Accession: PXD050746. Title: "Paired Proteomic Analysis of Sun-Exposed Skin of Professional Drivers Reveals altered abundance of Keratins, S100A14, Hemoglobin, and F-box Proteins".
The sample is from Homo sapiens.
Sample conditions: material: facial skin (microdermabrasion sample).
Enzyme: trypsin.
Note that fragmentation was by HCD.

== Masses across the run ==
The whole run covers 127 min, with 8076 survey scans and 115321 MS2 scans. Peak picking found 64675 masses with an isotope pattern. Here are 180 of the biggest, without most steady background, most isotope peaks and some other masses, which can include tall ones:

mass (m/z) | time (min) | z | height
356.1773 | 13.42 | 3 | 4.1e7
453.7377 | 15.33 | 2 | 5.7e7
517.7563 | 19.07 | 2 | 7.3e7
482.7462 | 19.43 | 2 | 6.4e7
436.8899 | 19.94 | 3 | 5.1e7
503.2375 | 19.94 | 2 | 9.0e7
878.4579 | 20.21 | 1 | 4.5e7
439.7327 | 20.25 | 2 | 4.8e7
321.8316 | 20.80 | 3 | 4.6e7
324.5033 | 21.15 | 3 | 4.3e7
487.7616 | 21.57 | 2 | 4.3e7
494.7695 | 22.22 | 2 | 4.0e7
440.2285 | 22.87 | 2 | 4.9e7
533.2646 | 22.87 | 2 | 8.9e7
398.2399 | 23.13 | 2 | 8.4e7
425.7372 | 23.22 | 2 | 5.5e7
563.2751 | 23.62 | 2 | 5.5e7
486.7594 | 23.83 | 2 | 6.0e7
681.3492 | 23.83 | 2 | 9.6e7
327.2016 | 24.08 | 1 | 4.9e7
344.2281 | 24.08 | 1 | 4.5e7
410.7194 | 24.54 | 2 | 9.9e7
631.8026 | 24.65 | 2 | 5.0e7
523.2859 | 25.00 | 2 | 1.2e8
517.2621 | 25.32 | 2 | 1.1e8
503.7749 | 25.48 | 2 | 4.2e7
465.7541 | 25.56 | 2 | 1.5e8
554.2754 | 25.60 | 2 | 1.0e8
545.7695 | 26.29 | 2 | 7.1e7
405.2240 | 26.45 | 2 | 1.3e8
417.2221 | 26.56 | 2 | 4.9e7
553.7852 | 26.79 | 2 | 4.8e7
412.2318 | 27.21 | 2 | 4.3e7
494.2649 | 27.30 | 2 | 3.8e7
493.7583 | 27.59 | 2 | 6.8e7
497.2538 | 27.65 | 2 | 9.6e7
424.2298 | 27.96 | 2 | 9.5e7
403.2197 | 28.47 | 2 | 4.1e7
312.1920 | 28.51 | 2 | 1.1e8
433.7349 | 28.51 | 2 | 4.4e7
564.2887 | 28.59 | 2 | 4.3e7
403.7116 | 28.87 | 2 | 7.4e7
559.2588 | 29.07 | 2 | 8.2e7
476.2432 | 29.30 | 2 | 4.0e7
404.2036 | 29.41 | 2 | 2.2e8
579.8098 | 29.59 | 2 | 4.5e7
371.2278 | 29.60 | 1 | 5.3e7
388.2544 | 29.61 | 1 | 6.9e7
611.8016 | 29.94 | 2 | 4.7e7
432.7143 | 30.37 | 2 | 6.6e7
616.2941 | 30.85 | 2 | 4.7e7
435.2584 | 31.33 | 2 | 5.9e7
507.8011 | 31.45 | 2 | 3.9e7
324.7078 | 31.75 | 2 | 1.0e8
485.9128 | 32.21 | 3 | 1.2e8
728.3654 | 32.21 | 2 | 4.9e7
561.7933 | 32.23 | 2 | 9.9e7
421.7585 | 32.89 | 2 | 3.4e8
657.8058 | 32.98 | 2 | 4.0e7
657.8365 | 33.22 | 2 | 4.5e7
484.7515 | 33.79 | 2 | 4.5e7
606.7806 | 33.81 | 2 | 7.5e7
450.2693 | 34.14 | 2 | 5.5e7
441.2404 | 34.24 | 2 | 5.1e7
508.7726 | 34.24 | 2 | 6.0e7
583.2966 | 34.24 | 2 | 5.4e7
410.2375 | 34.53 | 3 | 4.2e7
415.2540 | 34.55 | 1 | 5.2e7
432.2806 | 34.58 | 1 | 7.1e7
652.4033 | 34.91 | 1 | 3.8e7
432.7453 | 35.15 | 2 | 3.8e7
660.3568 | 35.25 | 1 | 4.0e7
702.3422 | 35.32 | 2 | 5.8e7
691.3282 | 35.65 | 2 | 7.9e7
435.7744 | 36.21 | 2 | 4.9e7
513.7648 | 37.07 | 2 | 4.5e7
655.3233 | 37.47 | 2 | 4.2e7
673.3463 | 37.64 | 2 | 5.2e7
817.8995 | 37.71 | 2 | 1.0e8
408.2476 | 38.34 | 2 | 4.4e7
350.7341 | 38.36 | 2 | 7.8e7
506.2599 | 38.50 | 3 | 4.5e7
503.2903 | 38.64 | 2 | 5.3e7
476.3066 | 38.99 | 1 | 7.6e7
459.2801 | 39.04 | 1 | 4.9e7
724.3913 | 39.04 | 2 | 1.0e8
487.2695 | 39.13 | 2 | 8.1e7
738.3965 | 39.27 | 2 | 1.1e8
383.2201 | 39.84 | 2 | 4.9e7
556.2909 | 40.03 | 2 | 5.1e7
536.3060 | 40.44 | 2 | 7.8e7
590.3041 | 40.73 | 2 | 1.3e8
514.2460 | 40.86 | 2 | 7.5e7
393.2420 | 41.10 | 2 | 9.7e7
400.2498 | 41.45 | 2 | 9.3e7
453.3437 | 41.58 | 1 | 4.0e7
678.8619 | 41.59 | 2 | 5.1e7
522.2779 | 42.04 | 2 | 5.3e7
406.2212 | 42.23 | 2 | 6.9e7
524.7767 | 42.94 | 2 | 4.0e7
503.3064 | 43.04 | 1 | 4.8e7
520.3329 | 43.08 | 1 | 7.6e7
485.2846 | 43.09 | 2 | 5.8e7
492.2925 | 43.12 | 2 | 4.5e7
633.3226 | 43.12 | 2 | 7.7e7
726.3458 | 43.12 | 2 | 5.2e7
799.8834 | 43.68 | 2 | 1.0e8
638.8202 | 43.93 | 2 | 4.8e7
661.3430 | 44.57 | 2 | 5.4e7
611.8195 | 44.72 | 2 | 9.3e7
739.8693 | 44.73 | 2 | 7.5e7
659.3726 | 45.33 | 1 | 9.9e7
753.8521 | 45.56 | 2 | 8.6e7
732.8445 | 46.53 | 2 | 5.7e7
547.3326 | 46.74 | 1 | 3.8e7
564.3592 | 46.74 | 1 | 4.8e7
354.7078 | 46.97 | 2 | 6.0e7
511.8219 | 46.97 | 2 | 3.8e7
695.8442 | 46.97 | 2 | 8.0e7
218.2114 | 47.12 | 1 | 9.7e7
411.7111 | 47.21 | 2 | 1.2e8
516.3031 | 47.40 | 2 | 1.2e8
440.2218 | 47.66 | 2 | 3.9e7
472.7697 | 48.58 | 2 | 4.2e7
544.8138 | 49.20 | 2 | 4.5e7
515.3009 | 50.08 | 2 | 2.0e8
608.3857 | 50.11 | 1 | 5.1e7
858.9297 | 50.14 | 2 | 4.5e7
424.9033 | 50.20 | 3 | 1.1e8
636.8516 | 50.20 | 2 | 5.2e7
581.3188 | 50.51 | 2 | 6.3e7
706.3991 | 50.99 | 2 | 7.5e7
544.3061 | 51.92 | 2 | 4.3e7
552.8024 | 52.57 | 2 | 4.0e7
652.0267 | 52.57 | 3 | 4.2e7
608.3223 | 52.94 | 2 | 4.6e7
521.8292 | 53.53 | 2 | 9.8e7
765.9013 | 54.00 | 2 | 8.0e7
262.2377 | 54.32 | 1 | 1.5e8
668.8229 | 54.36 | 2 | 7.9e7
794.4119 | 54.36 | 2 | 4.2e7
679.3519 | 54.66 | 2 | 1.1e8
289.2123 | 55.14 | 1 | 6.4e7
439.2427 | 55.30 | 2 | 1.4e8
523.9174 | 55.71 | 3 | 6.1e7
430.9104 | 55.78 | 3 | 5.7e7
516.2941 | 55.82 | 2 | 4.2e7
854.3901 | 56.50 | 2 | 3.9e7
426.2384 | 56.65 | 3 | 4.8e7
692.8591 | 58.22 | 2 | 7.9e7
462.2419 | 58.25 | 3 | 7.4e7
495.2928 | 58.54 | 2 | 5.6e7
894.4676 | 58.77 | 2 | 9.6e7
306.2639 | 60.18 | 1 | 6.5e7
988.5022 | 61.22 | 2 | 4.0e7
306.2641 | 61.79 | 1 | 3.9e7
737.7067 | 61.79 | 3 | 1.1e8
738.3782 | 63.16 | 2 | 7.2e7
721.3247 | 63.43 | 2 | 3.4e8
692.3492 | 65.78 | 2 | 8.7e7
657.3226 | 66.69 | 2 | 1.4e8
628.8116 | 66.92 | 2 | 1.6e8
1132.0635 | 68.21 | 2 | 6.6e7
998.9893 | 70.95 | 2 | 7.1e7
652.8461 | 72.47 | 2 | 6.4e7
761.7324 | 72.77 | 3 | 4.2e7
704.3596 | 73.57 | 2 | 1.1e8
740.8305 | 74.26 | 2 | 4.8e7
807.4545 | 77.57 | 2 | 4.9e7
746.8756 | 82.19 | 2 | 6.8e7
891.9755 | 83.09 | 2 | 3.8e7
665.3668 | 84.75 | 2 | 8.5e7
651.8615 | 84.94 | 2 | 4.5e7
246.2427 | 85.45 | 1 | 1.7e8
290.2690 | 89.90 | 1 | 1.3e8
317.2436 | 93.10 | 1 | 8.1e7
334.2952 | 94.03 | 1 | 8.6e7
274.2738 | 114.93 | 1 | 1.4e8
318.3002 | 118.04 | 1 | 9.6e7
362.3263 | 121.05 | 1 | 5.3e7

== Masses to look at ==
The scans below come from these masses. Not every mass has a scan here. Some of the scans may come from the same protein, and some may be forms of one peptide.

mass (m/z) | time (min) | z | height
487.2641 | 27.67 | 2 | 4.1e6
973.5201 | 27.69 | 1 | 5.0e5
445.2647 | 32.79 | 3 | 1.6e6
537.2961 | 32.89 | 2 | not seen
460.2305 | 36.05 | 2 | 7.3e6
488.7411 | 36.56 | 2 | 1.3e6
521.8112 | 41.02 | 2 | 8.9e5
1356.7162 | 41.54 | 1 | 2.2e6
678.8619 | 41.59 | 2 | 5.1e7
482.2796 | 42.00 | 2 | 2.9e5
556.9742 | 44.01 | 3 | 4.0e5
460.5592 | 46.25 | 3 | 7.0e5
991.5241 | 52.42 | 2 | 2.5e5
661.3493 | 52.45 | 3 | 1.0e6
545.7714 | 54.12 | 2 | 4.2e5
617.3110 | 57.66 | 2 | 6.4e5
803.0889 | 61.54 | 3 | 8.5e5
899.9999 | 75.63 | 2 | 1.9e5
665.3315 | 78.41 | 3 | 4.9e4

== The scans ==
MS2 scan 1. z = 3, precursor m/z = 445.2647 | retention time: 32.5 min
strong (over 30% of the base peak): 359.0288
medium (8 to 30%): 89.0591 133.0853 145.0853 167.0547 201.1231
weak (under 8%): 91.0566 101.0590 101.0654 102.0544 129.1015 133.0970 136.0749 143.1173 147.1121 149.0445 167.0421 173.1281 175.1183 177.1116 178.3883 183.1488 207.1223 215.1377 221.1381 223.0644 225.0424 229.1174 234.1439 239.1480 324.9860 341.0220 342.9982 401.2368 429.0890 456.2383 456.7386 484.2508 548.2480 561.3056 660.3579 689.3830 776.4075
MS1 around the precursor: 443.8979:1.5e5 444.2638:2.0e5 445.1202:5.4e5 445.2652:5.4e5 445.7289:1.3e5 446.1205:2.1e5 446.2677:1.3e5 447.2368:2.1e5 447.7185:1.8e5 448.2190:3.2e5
Interpretation: TLITM[Oxidation]LIGQLSK [outside chance, 30%]
From: Dynein axonemal heavy chain 9 (DNAH9, Q9NYC9), if the peptide is right
Fragment assignments: 129.1015 (y(1)-H2O); 147.1121 (y(1)); 215.1377 (b(2)); 234.1439 (y(2)); 689.3830 (b(6))

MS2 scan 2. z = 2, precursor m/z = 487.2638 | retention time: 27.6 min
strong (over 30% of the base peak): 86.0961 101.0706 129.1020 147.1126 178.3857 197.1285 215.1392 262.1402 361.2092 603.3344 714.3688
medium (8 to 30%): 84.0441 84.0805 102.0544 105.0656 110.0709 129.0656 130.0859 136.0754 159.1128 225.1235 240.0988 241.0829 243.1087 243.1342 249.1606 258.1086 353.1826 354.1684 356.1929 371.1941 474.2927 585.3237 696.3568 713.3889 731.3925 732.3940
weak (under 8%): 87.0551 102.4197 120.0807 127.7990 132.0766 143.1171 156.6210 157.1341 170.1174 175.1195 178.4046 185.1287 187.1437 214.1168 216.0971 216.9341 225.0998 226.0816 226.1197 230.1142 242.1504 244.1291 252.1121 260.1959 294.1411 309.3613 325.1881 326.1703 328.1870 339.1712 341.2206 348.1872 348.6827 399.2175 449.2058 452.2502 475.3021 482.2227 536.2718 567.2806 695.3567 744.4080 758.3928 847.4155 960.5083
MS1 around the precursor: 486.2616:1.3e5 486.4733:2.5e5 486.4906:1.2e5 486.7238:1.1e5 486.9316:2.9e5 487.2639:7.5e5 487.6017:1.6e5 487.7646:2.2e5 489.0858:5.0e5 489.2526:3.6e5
Interpretation: EIQEIVDK [secure, 99%]
From: Cystatin-A (CSTA, P01040)
Fragment assignments: 84.0441 (immonium E-H2O); 84.0805 (immonium K-NH3); 86.0961 (immonium L/I); 101.0706 (immonium Q); 102.0544 (a(1)); 129.1020 (y(1)-H2O); 130.0859 (y(1)-NH3); 147.1126 (y(1)); 215.1392 (a(2)); 225.1235 (b(2)-H2O); 230.1142 (internal-QE-CO); 240.0988 (internal-QE-H2O); 242.1504 (internal-IQ); 243.1342 (b(2)); 244.1291 (y(2)-H2O); 258.1086 (internal-QE); 262.1402 (y(2)); 328.1870 (internal-IVD); 353.1826 (b(3)-H2O); 354.1684 (b(3)-NH3); 361.2092 (y(3)); 371.1941 (b(3)); 474.2927 (y(4)); 482.2227 (b(4)-H2O); 585.3237 (y(5)-H2O); 603.3344 (y(5)); 695.3567 (b(6)-NH3); 713.3889 (y(6)-H2O); 714.3688 (y(6)-NH3); 731.3925 (y(6))

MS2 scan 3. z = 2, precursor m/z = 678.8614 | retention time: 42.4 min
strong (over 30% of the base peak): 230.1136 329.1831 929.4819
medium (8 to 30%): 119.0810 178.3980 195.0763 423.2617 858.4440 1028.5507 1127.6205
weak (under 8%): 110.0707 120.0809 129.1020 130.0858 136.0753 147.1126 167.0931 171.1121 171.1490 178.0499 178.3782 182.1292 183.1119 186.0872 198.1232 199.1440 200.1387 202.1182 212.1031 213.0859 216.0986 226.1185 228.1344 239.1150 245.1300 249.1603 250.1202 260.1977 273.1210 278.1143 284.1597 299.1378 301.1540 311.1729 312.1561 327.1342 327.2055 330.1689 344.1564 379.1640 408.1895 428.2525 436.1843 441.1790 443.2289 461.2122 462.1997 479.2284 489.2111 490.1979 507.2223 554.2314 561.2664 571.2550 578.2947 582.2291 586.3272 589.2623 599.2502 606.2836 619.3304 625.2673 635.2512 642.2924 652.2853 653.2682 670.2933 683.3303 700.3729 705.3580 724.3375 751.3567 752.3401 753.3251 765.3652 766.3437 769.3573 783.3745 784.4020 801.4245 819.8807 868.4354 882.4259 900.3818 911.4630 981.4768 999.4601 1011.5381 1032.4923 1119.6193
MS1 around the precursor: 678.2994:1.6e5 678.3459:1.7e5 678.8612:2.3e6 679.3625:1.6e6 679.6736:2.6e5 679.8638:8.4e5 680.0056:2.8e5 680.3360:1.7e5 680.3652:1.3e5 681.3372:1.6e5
Interpretation: TQVVAGTNYYIK [secure, 99%]
From: Cystatin-A (CSTA, P01040)
Fragment assignments: 129.1020 (y(1)-H2O); 130.0858 (y(1)-NH3); 136.0753 (immonium Y); 147.1126 (y(1)); 171.1121 (internal-VA); 171.1490 (internal-VV-CO); 199.1440 (internal-VV); 200.1387 (internal-QV-CO); 202.1182 (a(2)); 212.1031 (b(2)-H2O); 213.0859 (b(2)-NH3); 216.0986 (internal-TN); 228.1344 (internal-QV); 230.1136 (b(2)); 250.1202 (internal-NY-CO); 260.1977 (y(2)); 273.1210 (internal-GTN); 278.1143 (internal-NY); 311.1729 (b(3)-H2O); 312.1561 (b(3)-NH3); 327.1342 (internal-YY); 327.2055 (internal-QVV); 329.1831 (b(3)); 344.1564 (internal-AGTN); 379.1640 (internal-TNY); 423.2617 (y(3)); 428.2525 (b(4)); 436.1843 (internal-GTNY); 441.1790 (internal-NYY); 586.3272 (y(4)); 619.3304 (y(11)-H2O²⁺); 683.3303 (y(5)-NH3); 700.3729 (y(5)); 784.4020 (y(6)-NH3); 801.4245 (y(6)); 858.4440 (y(7)); 911.4630 (y(8)-H2O); 929.4819 (y(8)); 1011.5381 (y(9)-NH3); 1028.5507 (y(9)); 1127.6205 (y(10))

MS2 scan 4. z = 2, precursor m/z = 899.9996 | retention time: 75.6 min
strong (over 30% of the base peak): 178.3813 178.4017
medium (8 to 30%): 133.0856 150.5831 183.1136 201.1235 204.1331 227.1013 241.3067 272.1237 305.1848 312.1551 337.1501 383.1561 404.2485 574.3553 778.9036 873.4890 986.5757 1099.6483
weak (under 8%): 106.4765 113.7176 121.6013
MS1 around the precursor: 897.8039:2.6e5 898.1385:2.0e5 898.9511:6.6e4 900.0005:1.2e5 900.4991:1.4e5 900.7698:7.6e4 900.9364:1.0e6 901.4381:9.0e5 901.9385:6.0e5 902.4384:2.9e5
Interpretation: EVGDVSILINNAGIVTGK [probable, 90%]
From: Epidermal retinol dehydrogenase 2 (SDR16C5, Q8N3Y7)
Fragment assignments: 201.1235 (a(2)); 204.1331 (y(2)); 272.1237 (internal-VGD); 305.1848 (y(3)); 383.1561 (b(4)-H2O); 404.2485 (y(4)); 574.3553 (y(6)); 873.4890 (y(9)); 986.5757 (y(10)); 1099.6483 (y(11))

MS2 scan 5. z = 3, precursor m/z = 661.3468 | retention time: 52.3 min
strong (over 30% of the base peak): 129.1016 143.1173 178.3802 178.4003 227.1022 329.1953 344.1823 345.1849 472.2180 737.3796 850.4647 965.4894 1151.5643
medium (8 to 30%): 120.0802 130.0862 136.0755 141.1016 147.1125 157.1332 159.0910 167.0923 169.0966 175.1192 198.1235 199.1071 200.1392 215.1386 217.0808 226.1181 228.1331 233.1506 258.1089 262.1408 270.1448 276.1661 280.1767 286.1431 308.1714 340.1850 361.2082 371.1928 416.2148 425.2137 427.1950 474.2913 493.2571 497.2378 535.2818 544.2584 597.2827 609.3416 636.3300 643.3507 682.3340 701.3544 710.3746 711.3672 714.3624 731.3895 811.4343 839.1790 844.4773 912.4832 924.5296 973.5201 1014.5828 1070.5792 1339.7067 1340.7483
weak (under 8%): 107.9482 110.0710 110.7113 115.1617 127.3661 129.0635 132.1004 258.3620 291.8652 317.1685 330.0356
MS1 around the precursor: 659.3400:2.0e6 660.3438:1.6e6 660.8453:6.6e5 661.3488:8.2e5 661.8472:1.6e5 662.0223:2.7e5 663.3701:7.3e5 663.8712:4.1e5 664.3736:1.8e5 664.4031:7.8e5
Relative to scan 2, the neutral mass is about 1008.51 Da heavier. The peaks in common include that scan's y(1), y(2), y(3), y(4) and y(6).
Interpretation: GGLSEAKPATPEIQEIVDK [probable, 90%]
From: Cystatin-A (CSTA, P01040)
Fragment assignments: 129.1016 (y(1)-H2O); 130.0862 (y(1)-NH3); 147.1125 (y(1)); 200.1392 (a(3)); 228.1331 (b(3)); 262.1408 (y(2)); 270.1448 (internal-PAT); 340.1850 (internal-PEI); 344.1823 (y(3)-NH3); 361.2082 (y(3)); 371.1928 (internal-EIQ); 416.2148 (internal-SEAK); 474.2913 (y(4)); 497.2378 (b(6)-H2O); 643.3507 (b(7)); 710.3746 (internal-PEIQEI); 714.3624 (y(6)-NH3); 731.3895 (y(6)); 811.4343 (b(9)); 844.4773 (y(7)); 912.4832 (b(10)); 973.5201 (y(8)); 1070.5792 (y(9)); 1339.7067 (y(12))

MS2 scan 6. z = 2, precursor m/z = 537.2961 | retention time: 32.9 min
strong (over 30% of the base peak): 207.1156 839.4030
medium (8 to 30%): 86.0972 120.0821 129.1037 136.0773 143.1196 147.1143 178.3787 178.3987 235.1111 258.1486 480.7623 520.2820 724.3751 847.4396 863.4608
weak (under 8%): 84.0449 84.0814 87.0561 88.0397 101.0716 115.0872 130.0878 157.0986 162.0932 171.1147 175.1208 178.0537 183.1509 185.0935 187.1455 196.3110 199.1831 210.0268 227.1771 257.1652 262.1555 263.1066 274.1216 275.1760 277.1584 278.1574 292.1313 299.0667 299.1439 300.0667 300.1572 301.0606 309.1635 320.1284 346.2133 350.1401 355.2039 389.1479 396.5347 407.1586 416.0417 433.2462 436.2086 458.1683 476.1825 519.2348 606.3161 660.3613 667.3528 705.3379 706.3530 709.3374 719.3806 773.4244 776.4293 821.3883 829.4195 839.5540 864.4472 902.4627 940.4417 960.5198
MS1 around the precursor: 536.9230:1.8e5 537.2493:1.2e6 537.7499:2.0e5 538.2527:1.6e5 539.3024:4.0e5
Interpretation: LPSGLAVSSDK [secure, 99%]
From: Acyl-coenzyme A thioesterase THEM5 (THEM5, Q8N1Q8)
Fragment assignments: 84.0814 (immonium K-NH3); 86.0972 (immonium L/I); 88.0397 (immonium D); 129.1037 (y(1)-H2O); 130.0878 (y(1)-NH3); 147.1143 (y(1)); 183.1509 (a(2)); 355.2039 (b(4)); 436.2086 (y(4)); 480.7623 (y(10)²⁺); 606.3161 (y(6)); 776.4293 (y(8)); 863.4608 (y(9)); 960.5198 (y(10))

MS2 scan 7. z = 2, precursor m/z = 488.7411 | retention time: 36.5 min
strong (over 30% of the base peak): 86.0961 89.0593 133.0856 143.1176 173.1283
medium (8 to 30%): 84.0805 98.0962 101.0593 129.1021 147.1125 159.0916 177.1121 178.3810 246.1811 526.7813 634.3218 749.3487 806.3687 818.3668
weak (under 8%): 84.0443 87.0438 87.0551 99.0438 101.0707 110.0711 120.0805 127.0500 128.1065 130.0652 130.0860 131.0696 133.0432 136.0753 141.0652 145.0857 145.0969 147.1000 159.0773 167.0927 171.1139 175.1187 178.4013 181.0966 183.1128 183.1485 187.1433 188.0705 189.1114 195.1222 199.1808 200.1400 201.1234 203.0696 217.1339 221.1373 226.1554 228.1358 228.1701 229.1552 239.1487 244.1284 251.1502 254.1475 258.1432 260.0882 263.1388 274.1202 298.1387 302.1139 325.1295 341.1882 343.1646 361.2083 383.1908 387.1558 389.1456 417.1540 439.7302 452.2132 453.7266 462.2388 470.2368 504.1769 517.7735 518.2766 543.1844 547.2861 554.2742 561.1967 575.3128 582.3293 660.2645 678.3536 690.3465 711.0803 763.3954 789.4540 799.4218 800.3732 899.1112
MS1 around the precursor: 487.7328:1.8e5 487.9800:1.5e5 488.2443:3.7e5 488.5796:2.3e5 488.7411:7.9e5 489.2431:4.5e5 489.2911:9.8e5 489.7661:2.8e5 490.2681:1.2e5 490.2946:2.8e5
Interpretation: [Carbamidomethyl]-LGDSWDVK [probable, 90%]
From: Pancreatic adenocarcinoma up-regulated factor (ZG16B, Q96DA0)
Fragment assignments: 84.0805 (immonium K-NH3); 86.0961 (immonium L/I); 129.1021 (y(1)-H2O); 130.0860 (y(1)-NH3); 143.1176 (a(1)); 147.1125 (y(1)); 159.0916 (immonium W); 171.1139 (b(1)); 200.1400 (a(2)); 228.1358 (b(2)); 228.1701 (y(2)-H2O); 229.1552 (y(2)-NH3); 246.1811 (y(2)); 260.0882 (internal-GDS); 343.1646 (b(3)); 361.2083 (y(3)); 389.1456 (internal-DSW); 504.1769 (internal-DSWD); 547.2861 (y(4)); 634.3218 (y(5)); 749.3487 (y(6)); 806.3687 (y(7))

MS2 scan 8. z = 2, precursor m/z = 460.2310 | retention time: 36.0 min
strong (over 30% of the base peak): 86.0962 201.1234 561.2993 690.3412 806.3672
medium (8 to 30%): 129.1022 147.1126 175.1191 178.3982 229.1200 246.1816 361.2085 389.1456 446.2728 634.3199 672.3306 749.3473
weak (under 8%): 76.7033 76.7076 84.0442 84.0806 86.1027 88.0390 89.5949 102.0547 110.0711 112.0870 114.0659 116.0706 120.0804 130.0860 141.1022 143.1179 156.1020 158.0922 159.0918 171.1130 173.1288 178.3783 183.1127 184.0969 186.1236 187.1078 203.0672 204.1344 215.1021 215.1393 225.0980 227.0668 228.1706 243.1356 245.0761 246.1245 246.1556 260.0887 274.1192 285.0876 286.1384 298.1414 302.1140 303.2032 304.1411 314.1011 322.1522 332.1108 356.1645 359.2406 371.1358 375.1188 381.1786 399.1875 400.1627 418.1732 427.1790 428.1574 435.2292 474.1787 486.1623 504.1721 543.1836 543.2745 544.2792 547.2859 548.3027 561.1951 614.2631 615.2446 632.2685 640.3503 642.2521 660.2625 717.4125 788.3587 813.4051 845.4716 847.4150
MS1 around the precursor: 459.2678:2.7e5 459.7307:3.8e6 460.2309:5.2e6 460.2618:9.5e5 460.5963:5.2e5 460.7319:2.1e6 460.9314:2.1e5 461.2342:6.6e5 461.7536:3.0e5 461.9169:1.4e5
Relative to scan 7, this peptide measures about 57.02 Da lighter. Shared peaks include scan 7's y(1), y(2), y(3), y(4), y(5), y(6) and y(7). Shifted by that mass: that scan's b(2) to 171.1130, b(3) to 286.1384.
Interpretation: LGDSWDVK [secure, 99%]
From: Pancreatic adenocarcinoma up-regulated factor (ZG16B, Q96DA0)
Fragment assignments: 84.0806 (immonium K-NH3); 86.0962 (immonium L/I); 88.0390 (immonium D); 129.1022 (y(1)-H2O); 130.0860 (y(1)-NH3); 143.1179 (a(2)); 147.1126 (y(1)); 159.0918 (immonium W); 171.1130 (b(2)); 228.1706 (y(2)-H2O); 246.1816 (y(2)); 260.0887 (internal-GDS); 286.1384 (b(3)); 361.2085 (y(3)); 371.1358 (internal-DSW-H2O); 389.1456 (internal-DSW); 504.1721 (internal-DSWD); 547.2859 (y(4)); 634.3199 (y(5)); 749.3473 (y(6)); 788.3587 (y(7)-H2O); 806.3672 (y(7))

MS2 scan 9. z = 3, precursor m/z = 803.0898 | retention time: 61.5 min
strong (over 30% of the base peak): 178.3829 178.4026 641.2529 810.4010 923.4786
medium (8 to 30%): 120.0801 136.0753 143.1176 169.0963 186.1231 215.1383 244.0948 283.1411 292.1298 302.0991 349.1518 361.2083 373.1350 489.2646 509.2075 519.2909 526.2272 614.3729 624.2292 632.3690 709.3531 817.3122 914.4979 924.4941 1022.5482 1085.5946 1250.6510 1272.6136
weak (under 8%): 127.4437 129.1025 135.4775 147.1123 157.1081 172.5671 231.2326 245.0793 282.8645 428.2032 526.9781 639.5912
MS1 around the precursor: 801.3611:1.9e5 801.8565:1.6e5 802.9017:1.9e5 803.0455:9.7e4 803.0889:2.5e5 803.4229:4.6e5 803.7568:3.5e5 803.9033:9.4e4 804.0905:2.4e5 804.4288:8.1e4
Interpretation: [Carbamidomethyl]-VFKSLPGQNEDLVLTGYQVDK [favoured, 65%]
From: Cystatin-A (CSTA, P01040), if the peptide is right
Fragment assignments: 120.0801 (immonium F); 129.1025 (a(1)); 136.0753 (immonium Y); 147.1123 (y(1)); 283.1411 (internal-PGQ); 349.1518 (internal-GYQ); 361.2083 (y(3)); 489.2646 (y(4)); 519.2909 (b(4)); 526.2272 (internal-PGQNE); 614.3729 (b(5)-H2O); 632.3690 (b(5)); 641.2529 (internal-PGQNED); 709.3531 (y(6)); 810.4010 (y(7)); 914.4979 (b(8)); 923.4786 (y(8)); 1022.5482 (y(9)); 1250.6510 (y(11)); 1272.6136 (b(11))

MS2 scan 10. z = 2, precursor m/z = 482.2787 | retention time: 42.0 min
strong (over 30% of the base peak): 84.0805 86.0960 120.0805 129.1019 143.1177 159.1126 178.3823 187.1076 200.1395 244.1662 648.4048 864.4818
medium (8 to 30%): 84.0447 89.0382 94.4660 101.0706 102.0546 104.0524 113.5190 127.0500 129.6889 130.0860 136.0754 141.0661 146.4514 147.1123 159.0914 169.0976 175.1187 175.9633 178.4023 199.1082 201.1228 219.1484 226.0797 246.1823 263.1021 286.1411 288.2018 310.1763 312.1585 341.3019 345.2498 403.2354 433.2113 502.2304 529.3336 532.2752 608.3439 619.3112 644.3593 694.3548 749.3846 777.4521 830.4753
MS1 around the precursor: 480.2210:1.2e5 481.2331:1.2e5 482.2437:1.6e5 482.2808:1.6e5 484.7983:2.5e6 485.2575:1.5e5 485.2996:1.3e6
Interpretation: VSEGVFVVK [secure, 99%]
From: Lysosomal alpha-mannosidase (MAN2B1, O00754)
Fragment assignments: 84.0447 (immonium E-H2O); 84.0805 (immonium K-NH3); 102.0546 (immonium E); 120.0805 (immonium F); 129.1019 (y(1)-H2O); 130.0860 (y(1)-NH3); 147.1123 (y(1)); 159.1126 (a(2)); 169.0976 (b(2)-H2O); 187.1076 (b(2)); 246.1823 (y(2)); 286.1411 (internal-EGV); 345.2498 (y(3)); 403.2354 (internal-GVFV); 433.2113 (internal-EGVF); 619.3112 (b(6)); 648.4048 (y(6)); 777.4521 (y(7)); 864.4818 (y(8))

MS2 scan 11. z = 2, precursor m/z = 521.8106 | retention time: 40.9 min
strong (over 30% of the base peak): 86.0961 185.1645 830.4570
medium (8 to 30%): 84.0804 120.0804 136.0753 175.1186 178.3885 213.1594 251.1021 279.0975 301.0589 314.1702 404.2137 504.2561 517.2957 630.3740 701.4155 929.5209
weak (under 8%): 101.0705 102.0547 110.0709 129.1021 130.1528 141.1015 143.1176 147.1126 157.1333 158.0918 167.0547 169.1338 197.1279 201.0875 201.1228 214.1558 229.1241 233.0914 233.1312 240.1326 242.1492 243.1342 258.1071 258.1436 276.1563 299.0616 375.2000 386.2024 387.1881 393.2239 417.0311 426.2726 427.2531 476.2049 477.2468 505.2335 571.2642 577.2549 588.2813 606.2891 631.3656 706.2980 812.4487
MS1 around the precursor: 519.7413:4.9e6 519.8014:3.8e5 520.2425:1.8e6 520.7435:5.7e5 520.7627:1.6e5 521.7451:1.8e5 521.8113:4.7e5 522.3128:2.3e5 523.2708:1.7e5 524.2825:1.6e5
Interpretation: IVEAILQEK [secure, 99%]
From: Epidermal retinol dehydrogenase 2 (SDR16C5, Q8N3Y7)
Fragment assignments: 84.0804 (immonium K-NH3); 86.0961 (immonium L/I); 101.0705 (immonium Q); 102.0547 (immonium E); 129.1021 (y(1)-H2O); 147.1126 (y(1)); 185.1645 (a(2)); 201.0875 (internal-EA); 213.1594 (b(2)); 214.1558 (internal-LQ-CO); 242.1492 (internal-LQ); 258.1071 (internal-QE); 258.1436 (y(2)-H2O); 276.1563 (y(2)); 314.1702 (internal-EAI); 386.2024 (y(3)-H2O); 387.1881 (y(3)-NH3); 404.2137 (y(3)); 426.2726 (internal-AILQ); 427.2531 (internal-EAIL); 517.2957 (y(4)); 630.3740 (y(5)); 701.4155 (y(6)); 812.4487 (y(7)-H2O); 830.4570 (y(7)); 929.5209 (y(8))

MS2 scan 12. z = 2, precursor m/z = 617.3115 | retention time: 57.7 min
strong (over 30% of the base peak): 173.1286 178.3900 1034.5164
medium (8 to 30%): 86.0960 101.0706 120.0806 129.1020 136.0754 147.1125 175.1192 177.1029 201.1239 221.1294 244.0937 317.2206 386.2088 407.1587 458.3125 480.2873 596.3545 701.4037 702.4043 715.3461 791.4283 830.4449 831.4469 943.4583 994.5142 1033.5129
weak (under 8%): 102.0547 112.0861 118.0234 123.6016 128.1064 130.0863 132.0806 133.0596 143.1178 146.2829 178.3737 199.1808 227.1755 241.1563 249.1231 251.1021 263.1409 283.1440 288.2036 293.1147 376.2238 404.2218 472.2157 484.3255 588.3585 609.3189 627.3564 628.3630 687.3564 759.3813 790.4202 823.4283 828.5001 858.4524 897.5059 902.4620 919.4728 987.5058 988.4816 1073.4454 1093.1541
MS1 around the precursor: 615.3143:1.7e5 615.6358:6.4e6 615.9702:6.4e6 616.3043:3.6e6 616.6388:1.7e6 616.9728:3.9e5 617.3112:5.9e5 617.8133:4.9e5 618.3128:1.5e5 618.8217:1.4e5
Interpretation: TVDQYFYGIK [secure, 99%]
From: Lysosomal alpha-mannosidase (MAN2B1, O00754)
Fragment assignments: 86.0960 (immonium L/I); 101.0706 (immonium Q); 120.0806 (immonium F); 129.1020 (y(1)-H2O); 130.0863 (y(1)-NH3); 136.0754 (immonium Y); 147.1125 (y(1)); 173.1286 (a(2)); 201.1239 (b(2)); 317.2206 (y(3)); 407.1587 (internal-DQY); 480.2873 (y(4)); 627.3564 (y(5)); 790.4202 (y(6)); 1033.5129 (y(8))

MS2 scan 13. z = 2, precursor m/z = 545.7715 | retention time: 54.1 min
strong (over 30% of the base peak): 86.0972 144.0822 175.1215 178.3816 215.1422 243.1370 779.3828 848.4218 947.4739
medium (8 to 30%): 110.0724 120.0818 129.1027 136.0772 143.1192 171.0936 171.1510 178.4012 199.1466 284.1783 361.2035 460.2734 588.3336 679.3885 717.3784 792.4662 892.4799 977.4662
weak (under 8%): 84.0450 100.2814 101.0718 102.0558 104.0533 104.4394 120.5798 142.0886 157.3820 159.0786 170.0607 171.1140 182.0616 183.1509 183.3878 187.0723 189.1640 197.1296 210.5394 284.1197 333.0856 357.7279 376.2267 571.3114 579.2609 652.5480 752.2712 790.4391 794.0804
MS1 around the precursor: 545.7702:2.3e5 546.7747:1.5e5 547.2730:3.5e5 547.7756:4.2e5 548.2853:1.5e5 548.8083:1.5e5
Interpretation: LEMEQVWR [secure, 99%]
From: Lysosomal alpha-mannosidase (MAN2B1, O00754)
Fragment assignments: 84.0450 (immonium E-H2O); 86.0972 (immonium L/I); 101.0718 (immonium Q); 102.0558 (immonium E); 104.0533 (immonium M); 175.1215 (y(1)); 215.1422 (a(2)); 243.1370 (b(2)); 361.2035 (y(2)); 460.2734 (y(3)); 571.3114 (y(4)-NH3); 588.3336 (y(4)); 717.3784 (y(5)); 848.4218 (y(6)); 977.4662 (y(7))

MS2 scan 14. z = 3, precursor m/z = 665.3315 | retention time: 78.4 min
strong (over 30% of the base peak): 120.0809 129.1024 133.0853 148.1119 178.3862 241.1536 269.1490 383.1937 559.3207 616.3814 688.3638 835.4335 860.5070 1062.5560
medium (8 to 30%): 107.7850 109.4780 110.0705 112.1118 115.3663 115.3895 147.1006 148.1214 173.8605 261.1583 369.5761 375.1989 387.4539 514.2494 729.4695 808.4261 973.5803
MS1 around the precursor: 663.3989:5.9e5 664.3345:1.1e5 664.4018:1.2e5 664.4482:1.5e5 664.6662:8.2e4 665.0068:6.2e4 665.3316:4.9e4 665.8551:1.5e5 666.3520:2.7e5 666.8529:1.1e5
Interpretation: no confident match

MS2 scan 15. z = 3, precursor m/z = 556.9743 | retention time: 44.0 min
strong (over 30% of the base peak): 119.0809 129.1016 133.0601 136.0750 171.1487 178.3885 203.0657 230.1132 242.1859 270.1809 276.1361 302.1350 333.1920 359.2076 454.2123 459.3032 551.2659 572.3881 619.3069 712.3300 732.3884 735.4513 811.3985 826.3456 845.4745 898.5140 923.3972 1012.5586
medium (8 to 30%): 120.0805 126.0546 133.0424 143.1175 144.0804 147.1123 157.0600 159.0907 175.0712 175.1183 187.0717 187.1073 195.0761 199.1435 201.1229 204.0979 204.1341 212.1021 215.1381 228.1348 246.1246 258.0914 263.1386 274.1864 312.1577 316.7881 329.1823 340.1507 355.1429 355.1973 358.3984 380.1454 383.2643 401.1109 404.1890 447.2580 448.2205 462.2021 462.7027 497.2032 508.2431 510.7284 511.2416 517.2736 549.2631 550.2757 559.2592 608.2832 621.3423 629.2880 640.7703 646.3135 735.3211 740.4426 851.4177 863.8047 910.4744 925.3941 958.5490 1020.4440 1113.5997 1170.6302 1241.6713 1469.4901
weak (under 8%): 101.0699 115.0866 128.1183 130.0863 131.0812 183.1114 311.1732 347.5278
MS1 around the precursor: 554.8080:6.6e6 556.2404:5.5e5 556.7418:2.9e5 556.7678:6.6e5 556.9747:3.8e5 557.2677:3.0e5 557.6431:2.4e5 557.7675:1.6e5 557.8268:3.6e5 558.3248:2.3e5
Compared with scan 3, the neutral mass is about 312.19 Da heavier. The peaks in common include scan 3's b(2) and b(3). Shifted by that mass: scan 3's y(1) to 459.3032 (y(3) here), y(2) to 572.3881 (y(4) here), y(3) to 735.4513 (y(5) here), y(4) to 898.5140 (y(6) here), y(5) to 1012.5586 (y(7) here).
Interpretation: TQVVAGTNYYIK[Carbamidomethyl]VR [probable, 90%]
From: Cystatin-A (CSTA, P01040)
Fragment assignments: 101.0699 (immonium Q); 136.0750 (immonium Y); 175.1183 (y(1)); 212.1021 (b(2)-H2O); 230.1132 (b(2)); 274.1864 (y(2)); 311.1732 (b(3)-H2O); 312.1577 (b(3)-NH3); 329.1823 (b(3)); 459.3032 (y(3)); 572.3881 (y(4)); 621.3423 (y(10)²⁺); 735.4513 (y(5)); 898.5140 (y(6)); 1012.5586 (y(7)); 1113.5997 (y(8)); 1170.6302 (y(9)); 1241.6713 (y(10))

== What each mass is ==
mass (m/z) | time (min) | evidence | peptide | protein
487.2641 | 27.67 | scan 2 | EIQEIVDK | CSTA
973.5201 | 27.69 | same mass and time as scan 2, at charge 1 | EIQEIVDK | CSTA
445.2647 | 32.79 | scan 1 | TLITM[Oxidation]LIGQLSK (only a guess) | DNAH9, if the peptide is right
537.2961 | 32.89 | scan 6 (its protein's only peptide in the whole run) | LPSGLAVSSDK | THEM5 (rests on one peptide)
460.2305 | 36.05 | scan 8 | LGDSWDVK | ZG16B
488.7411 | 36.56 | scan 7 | [Carbamidomethyl]-LGDSWDVK | ZG16B
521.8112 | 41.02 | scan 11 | IVEAILQEK | SDR16C5
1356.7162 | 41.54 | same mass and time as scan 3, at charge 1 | TQVVAGTNYYIK | CSTA
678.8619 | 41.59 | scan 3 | TQVVAGTNYYIK | CSTA
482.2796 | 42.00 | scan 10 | VSEGVFVVK | MAN2B1
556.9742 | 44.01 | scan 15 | TQVVAGTNYYIK[Carbamidomethyl]VR | CSTA
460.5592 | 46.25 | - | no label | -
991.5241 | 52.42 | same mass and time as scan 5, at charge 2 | GGLSEAKPATPEIQEIVDK | CSTA
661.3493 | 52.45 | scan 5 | GGLSEAKPATPEIQEIVDK | CSTA
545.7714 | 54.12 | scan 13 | LEMEQVWR | MAN2B1
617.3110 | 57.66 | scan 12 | TVDQYFYGIK | MAN2B1
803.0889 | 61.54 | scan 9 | [Carbamidomethyl]-VFKSLPGQNEDLVLTGYQVDK (uncertain) | CSTA, if the peptide is right
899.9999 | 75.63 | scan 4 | EVGDVSILINNAGIVTGK | SDR16C5
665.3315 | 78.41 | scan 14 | no label | -

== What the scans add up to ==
- Scans 2, 3, 5 and 15: 4 peptides of Cystatin-A (CSTA, P01040). These scans cover residues 4-22 and 45-58 of its 98 residues. Scan 9 may belong here too.
- Scans 4 and 11: 2 peptides of Epidermal retinol dehydrogenase 2 (SDR16C5, Q8N3Y7). These scans cover residues 115-132 and 254-262 of its 309 residues.
- Scans 10, 12 and 13: 3 peptides of Lysosomal alpha-mannosidase (MAN2B1, O00754). These scans cover residues 80-89, 233-240 and 530-538 of its 1011 residues.